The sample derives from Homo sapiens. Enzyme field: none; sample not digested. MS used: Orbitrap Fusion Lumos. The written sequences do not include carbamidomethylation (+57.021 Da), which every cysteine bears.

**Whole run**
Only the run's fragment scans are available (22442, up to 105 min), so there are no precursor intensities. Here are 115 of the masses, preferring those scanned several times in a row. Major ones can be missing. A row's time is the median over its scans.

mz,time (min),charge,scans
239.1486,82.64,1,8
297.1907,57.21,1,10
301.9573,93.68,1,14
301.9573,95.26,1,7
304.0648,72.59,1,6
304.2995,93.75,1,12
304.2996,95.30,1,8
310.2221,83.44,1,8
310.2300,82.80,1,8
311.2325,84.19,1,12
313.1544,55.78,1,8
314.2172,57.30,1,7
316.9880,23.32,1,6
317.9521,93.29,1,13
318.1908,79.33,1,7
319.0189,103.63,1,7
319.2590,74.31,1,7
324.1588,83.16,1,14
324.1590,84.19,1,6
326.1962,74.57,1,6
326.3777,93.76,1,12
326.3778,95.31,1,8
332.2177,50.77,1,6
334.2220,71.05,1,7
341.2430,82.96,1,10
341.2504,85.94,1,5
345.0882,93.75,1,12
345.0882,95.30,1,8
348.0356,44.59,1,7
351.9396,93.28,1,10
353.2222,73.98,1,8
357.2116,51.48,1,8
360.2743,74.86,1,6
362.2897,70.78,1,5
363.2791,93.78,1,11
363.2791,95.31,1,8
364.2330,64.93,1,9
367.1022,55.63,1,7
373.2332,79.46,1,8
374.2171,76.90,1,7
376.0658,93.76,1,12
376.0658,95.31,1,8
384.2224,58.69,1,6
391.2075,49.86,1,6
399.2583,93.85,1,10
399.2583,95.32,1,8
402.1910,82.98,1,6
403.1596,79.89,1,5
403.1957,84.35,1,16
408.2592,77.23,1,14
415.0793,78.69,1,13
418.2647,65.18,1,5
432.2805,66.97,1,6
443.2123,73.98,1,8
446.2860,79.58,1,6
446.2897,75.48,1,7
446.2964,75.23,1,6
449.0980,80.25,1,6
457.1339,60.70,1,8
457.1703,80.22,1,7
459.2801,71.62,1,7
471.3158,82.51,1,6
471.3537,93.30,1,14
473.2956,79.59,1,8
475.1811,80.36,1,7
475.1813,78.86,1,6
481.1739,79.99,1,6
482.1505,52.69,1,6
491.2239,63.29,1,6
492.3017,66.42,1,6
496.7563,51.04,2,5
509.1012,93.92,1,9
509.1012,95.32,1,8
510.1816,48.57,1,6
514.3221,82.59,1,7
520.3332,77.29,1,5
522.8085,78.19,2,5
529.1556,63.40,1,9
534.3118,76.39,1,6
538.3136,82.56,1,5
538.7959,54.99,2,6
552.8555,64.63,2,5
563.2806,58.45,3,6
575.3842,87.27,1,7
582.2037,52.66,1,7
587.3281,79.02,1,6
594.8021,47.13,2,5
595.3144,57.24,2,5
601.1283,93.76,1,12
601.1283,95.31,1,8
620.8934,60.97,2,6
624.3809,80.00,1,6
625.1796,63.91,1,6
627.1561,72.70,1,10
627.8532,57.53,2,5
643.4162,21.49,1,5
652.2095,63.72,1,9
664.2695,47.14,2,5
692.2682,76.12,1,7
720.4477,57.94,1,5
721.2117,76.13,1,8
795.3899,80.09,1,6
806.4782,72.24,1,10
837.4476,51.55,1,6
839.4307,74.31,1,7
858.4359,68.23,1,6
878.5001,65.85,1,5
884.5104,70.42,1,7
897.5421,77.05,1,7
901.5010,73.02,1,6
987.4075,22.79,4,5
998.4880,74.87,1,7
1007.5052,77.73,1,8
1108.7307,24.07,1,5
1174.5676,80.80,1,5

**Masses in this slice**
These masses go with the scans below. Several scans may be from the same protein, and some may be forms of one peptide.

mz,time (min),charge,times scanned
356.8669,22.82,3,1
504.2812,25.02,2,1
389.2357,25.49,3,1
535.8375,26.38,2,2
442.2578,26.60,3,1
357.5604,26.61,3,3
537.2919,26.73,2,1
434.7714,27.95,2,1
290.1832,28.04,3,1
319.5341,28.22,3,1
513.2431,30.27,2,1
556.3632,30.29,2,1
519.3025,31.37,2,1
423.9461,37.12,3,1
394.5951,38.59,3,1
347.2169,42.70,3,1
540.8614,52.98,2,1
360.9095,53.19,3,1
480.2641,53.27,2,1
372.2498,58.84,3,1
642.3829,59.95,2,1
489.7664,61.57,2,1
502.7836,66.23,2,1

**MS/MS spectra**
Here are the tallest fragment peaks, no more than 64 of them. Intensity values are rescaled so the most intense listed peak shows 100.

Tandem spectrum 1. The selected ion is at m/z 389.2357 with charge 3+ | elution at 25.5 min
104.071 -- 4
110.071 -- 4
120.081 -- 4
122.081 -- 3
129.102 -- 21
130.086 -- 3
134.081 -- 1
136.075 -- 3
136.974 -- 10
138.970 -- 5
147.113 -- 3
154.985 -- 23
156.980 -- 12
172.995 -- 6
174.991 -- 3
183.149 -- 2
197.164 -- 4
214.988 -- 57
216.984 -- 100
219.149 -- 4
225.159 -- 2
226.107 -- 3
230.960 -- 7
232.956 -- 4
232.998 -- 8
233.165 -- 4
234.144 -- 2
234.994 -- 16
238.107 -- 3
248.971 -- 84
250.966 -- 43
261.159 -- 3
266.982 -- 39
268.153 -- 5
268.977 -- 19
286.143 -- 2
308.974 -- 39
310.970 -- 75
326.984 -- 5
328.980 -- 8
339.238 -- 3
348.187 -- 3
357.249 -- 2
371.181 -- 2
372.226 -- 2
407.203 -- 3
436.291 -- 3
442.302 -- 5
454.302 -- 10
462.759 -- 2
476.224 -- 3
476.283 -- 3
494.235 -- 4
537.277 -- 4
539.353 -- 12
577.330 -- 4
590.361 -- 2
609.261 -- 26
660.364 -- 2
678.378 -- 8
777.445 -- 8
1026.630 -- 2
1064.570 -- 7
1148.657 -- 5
Best hit: KIFVTTKNSK (fairly high)
Fragment assignments:
- Imm-F, 120.081
- y1-H2O, 129.102
- y1-NH3, 130.086
- y1, 147.113
- b2-NH3, 225.159
- y2, 234.144
- y3, 348.187
- b3-NH3, 372.226
- y8²⁺, 462.759
- y4, 476.283
- y5, 577.330
- y6-H2O, 660.364
- y6, 678.378
- y7, 777.445

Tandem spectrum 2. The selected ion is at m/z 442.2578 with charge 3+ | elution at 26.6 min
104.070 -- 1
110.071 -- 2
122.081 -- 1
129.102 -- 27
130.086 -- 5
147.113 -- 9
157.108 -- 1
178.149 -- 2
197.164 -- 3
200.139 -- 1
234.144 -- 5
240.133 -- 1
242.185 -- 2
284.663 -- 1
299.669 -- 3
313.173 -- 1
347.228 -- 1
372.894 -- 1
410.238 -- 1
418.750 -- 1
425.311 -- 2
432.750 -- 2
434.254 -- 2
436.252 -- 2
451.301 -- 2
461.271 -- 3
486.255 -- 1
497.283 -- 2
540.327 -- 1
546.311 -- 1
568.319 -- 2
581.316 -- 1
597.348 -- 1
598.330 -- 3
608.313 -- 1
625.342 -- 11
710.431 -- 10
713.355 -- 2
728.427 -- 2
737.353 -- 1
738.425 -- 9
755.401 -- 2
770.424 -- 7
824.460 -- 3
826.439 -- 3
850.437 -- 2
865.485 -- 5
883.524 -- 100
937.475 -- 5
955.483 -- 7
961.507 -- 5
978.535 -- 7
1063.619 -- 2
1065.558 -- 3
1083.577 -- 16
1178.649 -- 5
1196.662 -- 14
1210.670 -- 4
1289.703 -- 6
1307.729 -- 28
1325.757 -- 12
Best hit: KIKELDHNISK (high)
Fragment assignments:
- Imm-H, 110.071
- y1-H2O, 129.102
- y1-NH3, 130.086
- y1, 147.113
- y2, 234.144
- b2, 242.185
- y5²⁺, 299.669
- y3, 347.228
- b7²⁺, 432.750
- precursor-H2O³⁺, 436.252
- y4, 461.271
- internal KELD, 486.255
- b9²⁺, 546.311
- y5, 598.330
- y6, 713.355
- y7, 826.439
- y8-H2O, 937.475
- y8, 955.483
- b8-NH3, 961.507
- b8, 978.535
- y9-H2O, 1065.558
- y9, 1083.577
- b10, 1178.649
- y10, 1196.662

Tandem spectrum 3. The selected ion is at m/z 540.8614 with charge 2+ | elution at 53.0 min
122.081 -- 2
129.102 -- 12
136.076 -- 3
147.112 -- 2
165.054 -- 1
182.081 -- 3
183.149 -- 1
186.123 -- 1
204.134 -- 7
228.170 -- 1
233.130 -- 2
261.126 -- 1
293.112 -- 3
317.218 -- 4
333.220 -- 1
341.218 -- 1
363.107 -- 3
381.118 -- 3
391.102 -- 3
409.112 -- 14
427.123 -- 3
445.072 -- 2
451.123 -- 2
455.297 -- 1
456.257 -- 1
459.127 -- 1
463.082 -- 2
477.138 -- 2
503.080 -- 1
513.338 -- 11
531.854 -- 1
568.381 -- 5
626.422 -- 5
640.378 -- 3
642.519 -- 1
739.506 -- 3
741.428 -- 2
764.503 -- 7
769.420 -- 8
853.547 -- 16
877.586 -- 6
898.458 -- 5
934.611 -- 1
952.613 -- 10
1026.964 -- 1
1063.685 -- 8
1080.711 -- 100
Best hit: KVNIIPVIGK (high)
Fragment assignments:
- y1-H2O, 129.102
- y1, 147.112
- y2-H2O, 186.123
- y2, 204.134
- b2, 228.170
- y3, 317.218
- b6²⁺, 333.220
- internal NII, 341.218
- b4, 455.297
- y5, 513.338
- precursor-H2O²⁺, 531.854
- b5, 568.381
- y6, 626.422
- y7, 739.506
- b7, 764.503
- y8, 853.547
- b8, 877.586
- b9, 934.611
- y9, 952.613
- precursor, 1080.711

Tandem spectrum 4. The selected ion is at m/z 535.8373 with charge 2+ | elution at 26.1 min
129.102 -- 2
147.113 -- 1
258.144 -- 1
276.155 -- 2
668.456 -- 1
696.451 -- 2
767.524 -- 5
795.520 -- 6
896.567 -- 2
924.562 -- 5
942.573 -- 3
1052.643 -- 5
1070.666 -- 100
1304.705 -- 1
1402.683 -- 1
Best hit: RIAKNLVEK (medium) / RLAKNLVEK (very low)
The I/L forms fit the peaks equally well.
Fragment assignments, assuming the first:
- y1-H2O, 129.102
- y1, 147.113
- y2-H2O, 258.144
- y2, 276.155
- a6, 668.456
- b6, 696.451
- a7, 767.524
- b7, 795.520
- a8, 896.567
- b8, 924.562
- precursor, 1070.666

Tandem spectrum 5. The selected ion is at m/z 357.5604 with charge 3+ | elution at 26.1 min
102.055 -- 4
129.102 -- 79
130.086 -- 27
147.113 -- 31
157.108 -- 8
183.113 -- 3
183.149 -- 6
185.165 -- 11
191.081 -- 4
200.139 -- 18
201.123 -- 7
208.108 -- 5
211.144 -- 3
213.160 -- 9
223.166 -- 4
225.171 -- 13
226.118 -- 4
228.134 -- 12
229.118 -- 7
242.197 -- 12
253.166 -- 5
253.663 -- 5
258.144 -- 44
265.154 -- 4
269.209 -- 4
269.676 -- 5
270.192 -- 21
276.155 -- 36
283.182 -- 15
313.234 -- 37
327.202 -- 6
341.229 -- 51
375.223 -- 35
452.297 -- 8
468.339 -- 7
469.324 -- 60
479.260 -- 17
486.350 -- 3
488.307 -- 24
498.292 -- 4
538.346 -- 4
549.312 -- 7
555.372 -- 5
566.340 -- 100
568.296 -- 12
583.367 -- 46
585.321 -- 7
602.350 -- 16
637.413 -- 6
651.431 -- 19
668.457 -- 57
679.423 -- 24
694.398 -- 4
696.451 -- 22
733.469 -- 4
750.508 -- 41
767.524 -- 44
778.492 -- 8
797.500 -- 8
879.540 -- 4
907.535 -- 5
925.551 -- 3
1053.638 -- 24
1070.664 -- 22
Best hit: RIAKNLVEK (fairly high) / RLAKNLVEK (very low)
The I/L forms fit the peaks equally well.
Fragment assignments, assuming the first:
- Imm-E, 102.055
- y1-H2O, 129.102
- y1-NH3, 130.086
- y1, 147.113
- internal LV-CO, 185.165
- internal AK, 200.139
- internal VE-CO, 201.123
- internal LV, 213.160
- internal NL, 228.134
- internal VE, 229.118
- a2, 242.197
- b2-NH3, 253.166
- y2-H2O, 258.144
- b2, 270.192
- y2, 276.155
- b5-H2O²⁺, 283.182
- a3, 313.234
- internal NLV, 327.202
- b3, 341.229
- y3, 375.223
- b4-NH3, 452.297
- b4, 469.324
- y4, 488.307
- a5, 555.372
- b5-NH3, 566.340
- b5, 583.367
- y5-NH3, 585.321
- y5, 602.350
- a6, 668.457
- b6-NH3, 679.423
- b6, 696.451
- b7-NH3, 778.492
- b8-NH3, 907.535
- precursor, 1070.664

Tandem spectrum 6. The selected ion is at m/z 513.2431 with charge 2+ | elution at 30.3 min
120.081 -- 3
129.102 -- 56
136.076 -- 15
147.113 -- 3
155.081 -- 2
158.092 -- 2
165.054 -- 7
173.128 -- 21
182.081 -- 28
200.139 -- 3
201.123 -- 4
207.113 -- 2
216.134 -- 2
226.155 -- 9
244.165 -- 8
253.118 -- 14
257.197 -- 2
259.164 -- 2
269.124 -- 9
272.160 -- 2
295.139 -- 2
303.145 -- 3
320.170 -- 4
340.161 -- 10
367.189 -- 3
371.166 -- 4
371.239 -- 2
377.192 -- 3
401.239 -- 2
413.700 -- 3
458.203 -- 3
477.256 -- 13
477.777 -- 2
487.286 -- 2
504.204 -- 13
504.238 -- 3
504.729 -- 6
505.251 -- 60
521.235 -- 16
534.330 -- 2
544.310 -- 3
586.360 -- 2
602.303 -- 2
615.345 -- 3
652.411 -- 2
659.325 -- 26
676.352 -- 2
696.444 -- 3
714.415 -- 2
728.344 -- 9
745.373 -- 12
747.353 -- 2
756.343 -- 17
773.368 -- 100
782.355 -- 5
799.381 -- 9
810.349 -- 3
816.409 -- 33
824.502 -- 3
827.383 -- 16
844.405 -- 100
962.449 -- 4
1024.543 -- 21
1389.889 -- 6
Best hit: YRGQPGNAY (high)
Fragment assignments:
- Imm-Y, 136.076
- internal PG, 155.081
- y1, 182.081
- y2, 253.118
- internal PGN, 269.124
- b2-NH3, 303.145
- b2, 320.170
- internal GQPG, 340.161
- b3, 377.192
- b8-H2O²⁺, 413.700
- a4, 477.256
- y5-NH3, 504.204
- precursor-H2O²⁺, 504.238
- precursor-NH3²⁺, 504.729
- b4, 505.251
- y5, 521.235
- b5, 602.303
- b6, 659.325
- a7, 745.373
- b7-NH3, 756.343
- b7, 773.368
- a8, 816.409
- b8-NH3, 827.383
- b8, 844.405

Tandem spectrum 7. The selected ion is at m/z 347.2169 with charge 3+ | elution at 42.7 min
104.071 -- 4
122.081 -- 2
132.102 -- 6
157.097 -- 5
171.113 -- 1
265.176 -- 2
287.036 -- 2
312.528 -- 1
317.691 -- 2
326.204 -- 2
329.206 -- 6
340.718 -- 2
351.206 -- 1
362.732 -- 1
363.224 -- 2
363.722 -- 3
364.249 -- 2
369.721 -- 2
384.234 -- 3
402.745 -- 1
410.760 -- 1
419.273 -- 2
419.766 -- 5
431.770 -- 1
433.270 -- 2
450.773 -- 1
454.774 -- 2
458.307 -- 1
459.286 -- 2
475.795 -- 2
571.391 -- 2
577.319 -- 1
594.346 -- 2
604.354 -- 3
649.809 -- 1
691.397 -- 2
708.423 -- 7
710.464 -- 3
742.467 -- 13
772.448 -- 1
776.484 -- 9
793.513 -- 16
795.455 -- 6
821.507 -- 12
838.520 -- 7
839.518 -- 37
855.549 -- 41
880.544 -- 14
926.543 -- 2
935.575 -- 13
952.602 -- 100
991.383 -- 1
Best hit: SPQRLRGLL (high)
Fragment assignments:
- y1, 132.102
- a2, 157.097
- internal GL, 171.113
- y6²⁺, 364.249
- b6²⁺, 369.721
- y7-NH3²⁺, 419.766
- b8²⁺, 454.774
- y4, 458.307
- y5, 571.391
- internal PQRLRG, 708.423
- y6-NH3, 710.464
- b7, 795.455
- y7-NH3, 838.520
- y7, 855.549
- y8-NH3, 935.575
- y8, 952.602

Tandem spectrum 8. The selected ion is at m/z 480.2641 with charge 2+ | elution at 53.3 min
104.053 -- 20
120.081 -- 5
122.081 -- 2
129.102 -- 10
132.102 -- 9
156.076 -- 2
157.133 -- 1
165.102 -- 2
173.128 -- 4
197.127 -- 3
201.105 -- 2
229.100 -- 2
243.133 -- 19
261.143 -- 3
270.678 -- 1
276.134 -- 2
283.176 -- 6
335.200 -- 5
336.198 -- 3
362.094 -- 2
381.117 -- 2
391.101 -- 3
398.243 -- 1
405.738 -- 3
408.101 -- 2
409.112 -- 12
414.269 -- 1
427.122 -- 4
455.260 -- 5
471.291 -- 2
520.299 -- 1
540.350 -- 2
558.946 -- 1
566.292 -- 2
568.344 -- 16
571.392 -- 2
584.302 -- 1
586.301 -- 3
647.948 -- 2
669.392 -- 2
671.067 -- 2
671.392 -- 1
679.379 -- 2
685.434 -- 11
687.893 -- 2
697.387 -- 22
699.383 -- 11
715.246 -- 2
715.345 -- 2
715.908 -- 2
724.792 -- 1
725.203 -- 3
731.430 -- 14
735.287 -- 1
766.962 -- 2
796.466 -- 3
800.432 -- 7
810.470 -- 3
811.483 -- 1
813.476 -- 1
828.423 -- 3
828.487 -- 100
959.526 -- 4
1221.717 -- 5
Best hit: MPGKTAIEL (high)
Fragment assignments:
- Imm-M, 104.053
- y1, 132.102
- a2, 201.105
- b2, 229.100
- y2-H2O, 243.133
- y2, 261.143
- internal PGK, 283.176
- y8-H2O²⁺, 405.738
- internal KTAI, 414.269
- internal PGKTA, 455.260
- internal PGKTAI, 568.344
- b6, 586.301
- a7, 671.392
- b7, 699.383
- y7, 731.430
- a8, 800.432
- y8-H2O, 810.470
- b8, 828.423
- y8, 828.487
- precursor, 959.526

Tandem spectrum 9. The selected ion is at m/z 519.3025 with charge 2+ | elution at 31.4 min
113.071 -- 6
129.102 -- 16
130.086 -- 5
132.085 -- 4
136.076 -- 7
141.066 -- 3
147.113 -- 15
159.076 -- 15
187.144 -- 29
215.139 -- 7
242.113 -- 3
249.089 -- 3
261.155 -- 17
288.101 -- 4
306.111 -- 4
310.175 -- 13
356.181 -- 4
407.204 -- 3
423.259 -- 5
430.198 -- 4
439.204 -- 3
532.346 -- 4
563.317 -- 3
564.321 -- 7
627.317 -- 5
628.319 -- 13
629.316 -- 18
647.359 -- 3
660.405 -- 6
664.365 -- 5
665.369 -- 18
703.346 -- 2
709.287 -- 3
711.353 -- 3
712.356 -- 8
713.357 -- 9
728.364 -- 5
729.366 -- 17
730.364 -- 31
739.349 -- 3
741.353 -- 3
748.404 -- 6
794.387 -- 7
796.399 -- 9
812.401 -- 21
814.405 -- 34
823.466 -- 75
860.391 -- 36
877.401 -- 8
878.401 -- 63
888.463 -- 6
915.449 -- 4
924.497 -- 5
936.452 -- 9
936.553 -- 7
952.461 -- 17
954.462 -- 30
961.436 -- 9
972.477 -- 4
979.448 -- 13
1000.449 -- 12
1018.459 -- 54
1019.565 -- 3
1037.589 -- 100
Best hit: TIYQKVTGK (high)
Fragment assignments:
- y1-H2O, 129.102
- y1-NH3, 130.086
- Imm-Y, 136.076
- y1, 147.113
- a2, 187.144
- b2, 215.139
- y5, 532.346
- y6, 660.405
- y7, 823.466
- y8, 936.553

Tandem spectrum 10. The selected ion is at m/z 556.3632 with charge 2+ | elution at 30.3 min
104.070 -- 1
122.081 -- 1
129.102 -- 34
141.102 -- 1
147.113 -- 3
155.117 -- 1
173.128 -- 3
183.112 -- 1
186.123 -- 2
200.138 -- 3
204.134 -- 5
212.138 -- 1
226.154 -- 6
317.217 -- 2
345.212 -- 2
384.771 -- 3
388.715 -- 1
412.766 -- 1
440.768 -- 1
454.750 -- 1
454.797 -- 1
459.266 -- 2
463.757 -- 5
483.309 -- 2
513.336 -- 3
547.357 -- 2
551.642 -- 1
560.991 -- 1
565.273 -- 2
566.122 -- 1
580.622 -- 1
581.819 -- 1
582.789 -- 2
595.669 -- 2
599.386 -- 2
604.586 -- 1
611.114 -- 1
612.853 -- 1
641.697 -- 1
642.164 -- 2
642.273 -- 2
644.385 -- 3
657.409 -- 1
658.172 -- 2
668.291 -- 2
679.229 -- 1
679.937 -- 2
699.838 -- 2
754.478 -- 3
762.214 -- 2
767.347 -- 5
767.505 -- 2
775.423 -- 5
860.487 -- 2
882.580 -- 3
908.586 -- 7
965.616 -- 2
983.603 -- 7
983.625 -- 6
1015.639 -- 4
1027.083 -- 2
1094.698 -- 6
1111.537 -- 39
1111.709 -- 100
Best hit: KTKQLPVLGK (fairly high)
Fragment assignments:
- y1-H2O, 129.102
- y1, 147.113
- y2-H2O, 186.123
- y2, 204.134
- b2-H2O, 212.138
- y3, 317.217
- b8²⁺, 454.797
- b9²⁺, 483.309
- y5, 513.336
- precursor-H2O²⁺, 547.357
- b5, 599.386
- y7, 754.478
- y8, 882.580
- b8, 908.586
- b9, 965.616
- y9, 983.625
- precursor, 1111.709

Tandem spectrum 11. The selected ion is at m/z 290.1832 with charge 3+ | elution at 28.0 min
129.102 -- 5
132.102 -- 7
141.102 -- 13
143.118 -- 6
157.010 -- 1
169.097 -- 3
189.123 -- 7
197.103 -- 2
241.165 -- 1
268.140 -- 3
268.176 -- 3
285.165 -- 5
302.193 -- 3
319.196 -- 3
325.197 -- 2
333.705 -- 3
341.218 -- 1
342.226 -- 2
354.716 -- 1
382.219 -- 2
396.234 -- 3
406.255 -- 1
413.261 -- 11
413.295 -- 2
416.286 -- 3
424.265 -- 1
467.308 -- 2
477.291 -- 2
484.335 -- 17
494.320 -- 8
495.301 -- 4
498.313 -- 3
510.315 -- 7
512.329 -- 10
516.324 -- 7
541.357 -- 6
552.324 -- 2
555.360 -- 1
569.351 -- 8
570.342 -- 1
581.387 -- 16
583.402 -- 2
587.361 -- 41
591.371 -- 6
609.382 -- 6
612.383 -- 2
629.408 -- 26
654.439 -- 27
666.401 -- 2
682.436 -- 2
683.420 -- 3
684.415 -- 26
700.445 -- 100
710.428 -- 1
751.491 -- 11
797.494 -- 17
Best hit: APAGRKVGL (fairly high) / APLNRKGL (very low)
Different peptides fit this precursor.
Fragment assignments, assuming the first:
- y1, 132.102
- a2, 141.102
- b2, 169.097
- y2, 189.123
- internal AGR, 285.165
- internal GRK, 342.226
- internal PAGR, 382.219
- internal AGRK, 413.261
- y4, 416.286
- internal PAGRK, 510.315
- y5-NH3, 555.360
- internal PAGRKV, 609.382
- y6-NH3, 612.383
- y6, 629.408
- y7-NH3, 683.420
- y7, 700.445
- y8, 797.494

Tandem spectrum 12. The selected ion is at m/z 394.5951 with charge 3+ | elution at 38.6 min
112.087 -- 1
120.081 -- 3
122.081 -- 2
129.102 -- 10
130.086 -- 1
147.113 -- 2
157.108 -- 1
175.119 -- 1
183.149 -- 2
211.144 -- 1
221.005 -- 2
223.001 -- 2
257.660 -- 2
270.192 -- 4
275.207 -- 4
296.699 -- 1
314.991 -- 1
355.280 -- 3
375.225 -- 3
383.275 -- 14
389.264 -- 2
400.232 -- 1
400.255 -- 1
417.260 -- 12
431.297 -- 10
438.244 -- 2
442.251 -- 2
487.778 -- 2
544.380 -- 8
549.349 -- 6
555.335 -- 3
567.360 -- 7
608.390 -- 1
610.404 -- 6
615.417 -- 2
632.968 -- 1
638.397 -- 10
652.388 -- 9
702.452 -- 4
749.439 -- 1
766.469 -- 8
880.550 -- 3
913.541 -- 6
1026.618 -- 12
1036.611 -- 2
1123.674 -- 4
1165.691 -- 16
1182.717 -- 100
Best hit: RLLPSALGVKK (high)
Fragment assignments:
- Imm-R-NH3, 112.087
- y1-H2O, 129.102
- y1-NH3, 130.086
- y1, 147.113
- b2, 270.192
- y2, 275.207
- a3, 355.280
- b3, 383.275
- y8²⁺, 400.255
- y4, 431.297
- y5, 544.380
- b5-H2O, 549.349
- b5, 567.360
- a6, 610.404
- y6, 615.417
- b6, 638.397
- y7, 702.452
Likely co-fragmented peptide: RLFPPLRQR, charge 3, m/z 394.91; its peaks: y1 175.119, b3 417.260, y6 766.469, b7 880.550, y7 913.541, y8 1026.618

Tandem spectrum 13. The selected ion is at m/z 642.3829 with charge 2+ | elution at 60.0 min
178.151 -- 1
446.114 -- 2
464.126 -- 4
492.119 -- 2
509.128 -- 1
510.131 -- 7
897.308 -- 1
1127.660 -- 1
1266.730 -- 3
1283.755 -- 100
Best hit: none found

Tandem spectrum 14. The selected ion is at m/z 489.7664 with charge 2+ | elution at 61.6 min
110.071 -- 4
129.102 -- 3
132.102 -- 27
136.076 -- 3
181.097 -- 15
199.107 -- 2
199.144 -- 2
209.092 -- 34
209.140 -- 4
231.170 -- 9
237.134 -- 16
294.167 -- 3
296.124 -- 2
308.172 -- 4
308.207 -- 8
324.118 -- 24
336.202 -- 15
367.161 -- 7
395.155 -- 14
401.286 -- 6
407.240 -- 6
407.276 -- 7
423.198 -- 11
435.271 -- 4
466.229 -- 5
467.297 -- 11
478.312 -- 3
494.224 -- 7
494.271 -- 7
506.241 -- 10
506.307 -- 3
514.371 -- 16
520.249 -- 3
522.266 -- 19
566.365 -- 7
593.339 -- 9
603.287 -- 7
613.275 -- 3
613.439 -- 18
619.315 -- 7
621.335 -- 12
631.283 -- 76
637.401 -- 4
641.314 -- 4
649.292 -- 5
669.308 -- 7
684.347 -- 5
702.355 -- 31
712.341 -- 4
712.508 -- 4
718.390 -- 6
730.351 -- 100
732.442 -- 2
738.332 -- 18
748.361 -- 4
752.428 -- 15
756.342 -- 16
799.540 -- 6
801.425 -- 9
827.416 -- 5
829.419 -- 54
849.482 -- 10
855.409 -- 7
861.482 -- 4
Best hit: EPDAVHVVL (high)
Fragment assignments:
- Imm-H, 110.071
- y1, 132.102
- a2, 199.107
- internal VV, 199.144
- b2-H2O, 209.092
- internal VH-CO, 209.140
- y2, 231.170
- internal VH, 237.134
- internal AVH, 308.172
- b3-H2O, 324.118
- internal VHV, 336.202
- b4-H2O, 395.155
- internal AVHV, 407.240
- internal DAVH, 423.198
- internal VHVV, 435.271
- y4, 467.297
- b5-H2O, 494.224
- internal PDAVH, 520.249
- y5, 566.365
- internal PDAVHV, 619.315
- b6-H2O, 631.283
- y6, 637.401
- b6, 649.292
- b7-H2O, 730.351
- b7, 748.361
- y7, 752.428
- b8-H2O, 829.419
- y8, 849.482
Likely co-fragmented peptide: RHPDYSVVLLLR, charge 3, m/z 489.95; its peaks: b2 294.167, y3 401.286, y4 514.371, y5 613.439, b5 669.308, y6 712.508, b6 756.342, y7 799.540, b7 855.409

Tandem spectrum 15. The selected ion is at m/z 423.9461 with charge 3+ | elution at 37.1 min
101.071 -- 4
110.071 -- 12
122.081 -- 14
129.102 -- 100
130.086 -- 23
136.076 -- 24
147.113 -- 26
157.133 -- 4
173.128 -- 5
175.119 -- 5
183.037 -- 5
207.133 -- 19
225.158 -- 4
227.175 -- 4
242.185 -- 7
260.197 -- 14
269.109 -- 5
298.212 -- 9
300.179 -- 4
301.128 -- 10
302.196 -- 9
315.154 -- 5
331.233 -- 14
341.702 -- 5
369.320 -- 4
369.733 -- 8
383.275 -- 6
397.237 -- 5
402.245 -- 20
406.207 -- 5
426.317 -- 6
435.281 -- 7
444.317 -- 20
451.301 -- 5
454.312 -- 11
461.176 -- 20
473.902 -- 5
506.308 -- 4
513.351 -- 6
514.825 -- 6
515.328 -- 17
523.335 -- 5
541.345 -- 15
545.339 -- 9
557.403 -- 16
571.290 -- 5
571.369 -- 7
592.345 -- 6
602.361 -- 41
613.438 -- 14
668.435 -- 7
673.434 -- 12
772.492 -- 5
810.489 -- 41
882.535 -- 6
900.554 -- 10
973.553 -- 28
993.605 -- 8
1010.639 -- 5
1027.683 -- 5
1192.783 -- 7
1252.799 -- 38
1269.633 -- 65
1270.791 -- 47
Best hit: KLKQSQLLALK (high)
Fragment assignments:
- Imm-Q, 101.071
- y1-H2O, 129.102
- y1-NH3, 130.086
- y1, 147.113
- b2-NH3, 225.158
- b2, 242.185
- y2, 260.197
- internal LLA, 298.212
- y3, 331.233
- y4, 444.317
- y9-NH3²⁺, 506.308
- y9²⁺, 514.825
- y5, 557.403
- y10²⁺, 571.369
- y6-NH3, 668.435
- y7, 772.492
- y8-H2O, 882.535
- y8, 900.554
- b9-NH3, 993.605
- b9, 1010.639

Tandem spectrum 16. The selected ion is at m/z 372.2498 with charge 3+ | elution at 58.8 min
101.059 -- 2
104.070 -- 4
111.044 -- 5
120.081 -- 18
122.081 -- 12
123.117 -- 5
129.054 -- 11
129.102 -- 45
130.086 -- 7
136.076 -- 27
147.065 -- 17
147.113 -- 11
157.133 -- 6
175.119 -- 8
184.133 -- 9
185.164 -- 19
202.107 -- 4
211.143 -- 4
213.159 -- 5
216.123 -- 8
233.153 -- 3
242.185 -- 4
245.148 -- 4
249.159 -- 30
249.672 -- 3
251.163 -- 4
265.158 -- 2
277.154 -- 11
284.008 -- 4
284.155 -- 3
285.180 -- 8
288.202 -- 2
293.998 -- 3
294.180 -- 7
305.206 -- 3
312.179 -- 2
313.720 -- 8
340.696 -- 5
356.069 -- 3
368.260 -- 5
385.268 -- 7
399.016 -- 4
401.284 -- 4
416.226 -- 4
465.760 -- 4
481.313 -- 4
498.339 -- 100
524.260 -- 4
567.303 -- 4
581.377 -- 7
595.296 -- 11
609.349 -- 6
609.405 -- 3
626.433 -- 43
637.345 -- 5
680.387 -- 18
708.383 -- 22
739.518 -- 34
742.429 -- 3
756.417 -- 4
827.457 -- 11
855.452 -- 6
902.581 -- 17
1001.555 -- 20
Best hit: VLYLKPLRI (high)
Fragment assignments:
- Imm-Y, 136.076
- a2, 185.164
- b2, 213.159
- y4²⁺, 249.672
- y2, 288.202
- y5-NH3²⁺, 305.206
- y5²⁺, 313.720
- y3, 401.284
- y4-NH3, 481.313
- y4, 498.339
- y5-NH3, 609.405
- y5, 626.433
- y6, 739.518
- y7, 902.581

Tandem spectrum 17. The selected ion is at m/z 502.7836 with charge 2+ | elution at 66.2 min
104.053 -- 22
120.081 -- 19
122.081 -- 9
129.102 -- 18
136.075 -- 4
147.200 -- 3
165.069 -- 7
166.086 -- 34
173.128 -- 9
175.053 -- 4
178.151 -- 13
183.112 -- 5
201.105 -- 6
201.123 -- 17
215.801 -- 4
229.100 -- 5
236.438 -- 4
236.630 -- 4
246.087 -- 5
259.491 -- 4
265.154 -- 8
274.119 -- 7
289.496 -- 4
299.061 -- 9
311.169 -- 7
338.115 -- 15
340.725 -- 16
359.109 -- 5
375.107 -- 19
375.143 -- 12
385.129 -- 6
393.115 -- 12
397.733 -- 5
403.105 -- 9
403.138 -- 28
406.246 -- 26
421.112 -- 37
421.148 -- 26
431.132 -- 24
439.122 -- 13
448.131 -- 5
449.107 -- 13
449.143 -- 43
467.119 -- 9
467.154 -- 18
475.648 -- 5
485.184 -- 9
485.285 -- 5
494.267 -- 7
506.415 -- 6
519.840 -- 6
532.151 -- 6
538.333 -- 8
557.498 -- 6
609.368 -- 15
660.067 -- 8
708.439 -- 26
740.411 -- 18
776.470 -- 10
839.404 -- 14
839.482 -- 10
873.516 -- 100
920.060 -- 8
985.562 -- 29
Best hit: MPNVKVAVF (low)
Fragment assignments:
- Imm-M, 104.053
- Imm-F, 120.081
- y1, 166.086
- a2, 201.105
- b2, 229.100
- y2, 265.154
- internal PNV, 311.169
- precursor-NH3²⁺, 494.267
- internal PNVKV, 538.333
- internal PNVKVA, 609.368
- b7, 740.411
- y7, 776.470
- b8, 839.482
- y8, 873.516

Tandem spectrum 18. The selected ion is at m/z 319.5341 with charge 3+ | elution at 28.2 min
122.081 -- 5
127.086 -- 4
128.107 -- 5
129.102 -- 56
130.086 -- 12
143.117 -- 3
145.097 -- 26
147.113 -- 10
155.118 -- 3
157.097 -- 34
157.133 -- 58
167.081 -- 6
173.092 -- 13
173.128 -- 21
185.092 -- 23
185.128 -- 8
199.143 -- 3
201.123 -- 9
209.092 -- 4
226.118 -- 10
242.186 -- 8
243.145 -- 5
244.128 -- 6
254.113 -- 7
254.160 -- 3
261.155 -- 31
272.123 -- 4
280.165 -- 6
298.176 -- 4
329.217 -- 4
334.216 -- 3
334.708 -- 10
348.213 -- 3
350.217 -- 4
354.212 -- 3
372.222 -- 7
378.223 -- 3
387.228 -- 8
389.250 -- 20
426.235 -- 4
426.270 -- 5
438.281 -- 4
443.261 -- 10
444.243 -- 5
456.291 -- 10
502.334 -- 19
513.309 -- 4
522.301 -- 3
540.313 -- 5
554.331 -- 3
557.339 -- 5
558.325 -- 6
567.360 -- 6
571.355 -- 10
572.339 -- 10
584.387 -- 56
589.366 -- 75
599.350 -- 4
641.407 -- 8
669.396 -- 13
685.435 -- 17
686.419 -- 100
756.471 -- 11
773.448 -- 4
Best hit: VTATPRIAK (high)
Fragment assignments:
- y1-H2O, 129.102
- y1-NH3, 130.086
- y1, 147.113
- a2, 173.128
- b2, 201.123
- y6-H2O²⁺, 334.216
- y6-NH3²⁺, 334.708
- y5-NH3, 567.360
- y5, 584.387
- y6, 685.435
- y7, 756.471

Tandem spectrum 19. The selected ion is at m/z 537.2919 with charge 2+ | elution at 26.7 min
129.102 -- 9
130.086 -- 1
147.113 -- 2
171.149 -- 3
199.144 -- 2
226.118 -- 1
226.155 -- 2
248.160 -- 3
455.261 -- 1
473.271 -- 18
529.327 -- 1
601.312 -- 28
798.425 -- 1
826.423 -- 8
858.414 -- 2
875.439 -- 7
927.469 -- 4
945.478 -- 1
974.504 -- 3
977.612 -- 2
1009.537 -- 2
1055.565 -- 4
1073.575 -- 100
Best hit: VVMRDPQTK (high)
Fragment assignments:
- y1-H2O, 129.102
- y1-NH3, 130.086
- y1, 147.113
- a2, 171.149
- b2, 199.144
- internal PQ, 226.118
- y2, 248.160
- y4-H2O, 455.261
- y4, 473.271
- b5, 601.312
- a7, 798.425
- b7, 826.423
- y7-NH3, 858.414
- y7, 875.439
- b8, 927.469
- y8, 974.504
- precursor, 1073.575

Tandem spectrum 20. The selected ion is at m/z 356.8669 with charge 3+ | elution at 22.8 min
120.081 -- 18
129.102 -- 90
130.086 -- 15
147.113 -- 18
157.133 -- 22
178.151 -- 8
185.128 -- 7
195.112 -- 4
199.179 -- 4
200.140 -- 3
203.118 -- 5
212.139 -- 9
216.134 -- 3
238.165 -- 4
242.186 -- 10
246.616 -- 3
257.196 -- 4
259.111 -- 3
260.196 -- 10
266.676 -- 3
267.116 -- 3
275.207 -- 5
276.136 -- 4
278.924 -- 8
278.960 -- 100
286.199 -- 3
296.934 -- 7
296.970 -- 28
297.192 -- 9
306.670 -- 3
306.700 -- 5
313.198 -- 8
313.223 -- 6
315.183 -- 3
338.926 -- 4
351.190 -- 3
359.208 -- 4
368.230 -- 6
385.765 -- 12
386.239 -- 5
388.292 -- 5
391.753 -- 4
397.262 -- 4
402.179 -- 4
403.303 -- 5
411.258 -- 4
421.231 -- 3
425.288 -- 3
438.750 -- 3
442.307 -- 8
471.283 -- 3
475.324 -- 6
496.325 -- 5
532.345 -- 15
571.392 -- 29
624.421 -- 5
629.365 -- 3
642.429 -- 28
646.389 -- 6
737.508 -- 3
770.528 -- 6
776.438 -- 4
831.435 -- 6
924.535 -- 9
Best hit: KM(ox)FNGSKLK (high)
Fragment assignments:
- Imm-F, 120.081
- y1-H2O, 129.102
- y1-NH3, 130.086
- y1, 147.113
- b2-CH4SO, 212.139
- y6³⁺, 216.134
- y4²⁺, 238.165
- y2-H2O, 242.186
- b2-NH3, 259.111
- y2, 260.196
- y5²⁺, 266.676
- b2, 276.136
- y6-NH3²⁺, 315.183
- precursor-NH3³⁺, 351.190
- b3-CH4SO, 359.208
- y3, 388.292
- y4, 475.324
- y5, 532.345
- y6-NH3, 629.365
- y6, 646.389

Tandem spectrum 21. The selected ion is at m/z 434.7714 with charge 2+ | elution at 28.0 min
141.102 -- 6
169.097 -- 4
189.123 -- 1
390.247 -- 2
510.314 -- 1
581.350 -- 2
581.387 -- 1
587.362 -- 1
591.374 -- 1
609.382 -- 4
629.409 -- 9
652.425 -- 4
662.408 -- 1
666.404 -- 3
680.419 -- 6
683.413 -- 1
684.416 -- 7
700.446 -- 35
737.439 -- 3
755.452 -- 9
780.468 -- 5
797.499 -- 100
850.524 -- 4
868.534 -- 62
Same neutral mass as scan 11, at another charge and at about the same time. The peaks in common include scan 11's b2, y2, y6, y7 and y8.
Best hit: APAGRKVGL (high)
Fragment assignments:
- a2, 141.102
- b2, 169.097
- y2, 189.123
- internal PAGRK, 510.314
- b6, 581.350
- internal PAGRKV, 609.382
- y6, 629.409
- a7, 652.425
- b7-H2O, 662.408
- b7, 680.419
- y7-NH3, 683.413
- y7, 700.446
- b8, 737.439
- y8-NH3, 780.468
- y8, 797.499
- precursor, 868.534

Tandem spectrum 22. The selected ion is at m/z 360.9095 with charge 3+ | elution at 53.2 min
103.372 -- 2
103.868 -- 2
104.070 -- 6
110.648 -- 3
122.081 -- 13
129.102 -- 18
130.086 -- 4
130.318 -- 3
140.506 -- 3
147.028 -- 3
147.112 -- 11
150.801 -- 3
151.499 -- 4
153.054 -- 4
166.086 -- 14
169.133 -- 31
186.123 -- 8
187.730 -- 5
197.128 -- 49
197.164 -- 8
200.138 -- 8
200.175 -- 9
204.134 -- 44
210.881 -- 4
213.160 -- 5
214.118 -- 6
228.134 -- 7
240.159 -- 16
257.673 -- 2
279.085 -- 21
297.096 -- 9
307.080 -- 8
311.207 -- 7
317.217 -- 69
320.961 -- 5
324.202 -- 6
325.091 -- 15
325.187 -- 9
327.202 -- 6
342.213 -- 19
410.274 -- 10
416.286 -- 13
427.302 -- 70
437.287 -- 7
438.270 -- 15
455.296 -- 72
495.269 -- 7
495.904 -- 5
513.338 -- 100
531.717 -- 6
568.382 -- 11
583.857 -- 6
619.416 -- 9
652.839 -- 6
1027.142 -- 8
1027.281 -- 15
The same neutral mass as scan 3, in a different charge state and at about the same time. Recurring here: scan 3's b4, b5, y1, y2, y3 and y5.
Best hit: KVNIIPVIGK (high)
Fragment assignments:
- y1-H2O, 129.102
- y1-NH3, 130.086
- y1, 147.112
- internal PV-CO, 169.133
- y2-H2O, 186.123
- internal PV, 197.128
- internal NI-CO, 200.138
- a2, 200.175
- y2, 204.134
- internal VI, 213.160
- internal VN, 214.118
- internal NI, 228.134
- y3, 317.217
- b3-H2O, 324.202
- b3-NH3, 325.187
- internal VNI, 327.202
- b3, 342.213
- y4, 416.286
- a4, 427.302
- b4-H2O, 437.287
- b4-NH3, 438.270
- b4, 455.296
- y5, 513.338
- b5, 568.382

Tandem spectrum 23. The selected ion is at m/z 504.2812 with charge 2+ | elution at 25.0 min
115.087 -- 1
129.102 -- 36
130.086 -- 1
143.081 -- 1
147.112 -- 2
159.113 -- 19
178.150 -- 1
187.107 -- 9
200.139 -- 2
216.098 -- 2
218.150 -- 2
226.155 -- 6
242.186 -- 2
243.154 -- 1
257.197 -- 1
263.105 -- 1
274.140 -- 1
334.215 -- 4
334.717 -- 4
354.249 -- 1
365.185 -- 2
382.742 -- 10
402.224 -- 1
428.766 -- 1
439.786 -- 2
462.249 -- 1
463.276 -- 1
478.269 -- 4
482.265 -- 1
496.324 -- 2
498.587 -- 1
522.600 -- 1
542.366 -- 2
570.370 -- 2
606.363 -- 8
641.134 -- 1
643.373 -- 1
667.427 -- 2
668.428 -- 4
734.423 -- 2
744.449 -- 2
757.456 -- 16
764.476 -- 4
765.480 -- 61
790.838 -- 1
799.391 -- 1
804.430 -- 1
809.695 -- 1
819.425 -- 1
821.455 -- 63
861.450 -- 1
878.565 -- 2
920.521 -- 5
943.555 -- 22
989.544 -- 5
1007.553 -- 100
Best hit: SVSQKLM(ox)AK (high)
Fragment assignments:
- y1-H2O, 129.102
- y1-NH3, 130.086
- y1, 147.112
- a2, 159.113
- b2, 187.107
- y2-H2O, 200.139
- y2, 218.150
- b3, 274.140
- y3, 365.185
- y7-H2O²⁺, 402.224
- y4, 478.269
- y5-CH4SO, 542.366
- y5, 606.363
- b6, 643.373
- y6, 734.423
- y7-CH4SO, 757.456
- y7-NH3, 804.430
- y7, 821.455
- b8, 861.450
- y8, 920.521
- precursor, 1007.553

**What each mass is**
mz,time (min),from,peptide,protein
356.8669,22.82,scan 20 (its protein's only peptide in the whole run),KM(ox)FNGSKLK,RMND5A (rests on one peptide)
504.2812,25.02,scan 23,SVSQKLM(ox)AK,CMTR1
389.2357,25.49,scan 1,KIFVTTKNSK,VCL
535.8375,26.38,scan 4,RIAKNLVEK (I or L uncertain),GOLPH3L (or a close relative)
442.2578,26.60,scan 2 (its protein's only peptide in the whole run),KIKELDHNISK,SMC2 (rests on one peptide)
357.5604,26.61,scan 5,RIAKNLVEK,GOLPH3L (or a close relative)
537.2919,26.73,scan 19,VVMRDPQTK,HNRNPA3
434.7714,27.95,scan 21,APAGRKVGL,RPL8
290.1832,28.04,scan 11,APAGRKVGL,RPL8
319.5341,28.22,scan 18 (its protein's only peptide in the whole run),VTATPRIAK,CKAP2L (rests on one peptide)
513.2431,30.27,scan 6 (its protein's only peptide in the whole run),YRGQPGNAY,RBM14 (rests on one peptide)
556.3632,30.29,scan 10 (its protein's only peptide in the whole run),KTKQLPVLGK,GON4L (or a close relative) (rests on one peptide)
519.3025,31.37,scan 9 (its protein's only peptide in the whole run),TIYQKVTGK,HDHD5 (rests on one peptide)
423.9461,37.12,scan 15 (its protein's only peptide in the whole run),KLKQSQLLALK,CDK5RAP3 (rests on one peptide)
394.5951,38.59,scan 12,RLLPSALGVKK,CHD3
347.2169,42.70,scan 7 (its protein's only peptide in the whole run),SPQRLRGLL,CTHRC1 (rests on one peptide)
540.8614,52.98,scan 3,KVNIIPVIGK,SEPTIN1
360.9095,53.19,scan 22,KVNIIPVIGK,SEPTIN1
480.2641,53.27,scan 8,MPGKTAIEL,TRMT1L
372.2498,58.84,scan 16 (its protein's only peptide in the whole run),VLYLKPLRI,DNAH17 (rests on one peptide)
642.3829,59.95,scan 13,unlabelled,-
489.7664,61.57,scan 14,EPDAVHVVL,GATD1
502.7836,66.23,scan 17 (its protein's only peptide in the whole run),MPNVKVAVF (uncertain),"DDX39B, if the peptide is right (rests on one peptide)"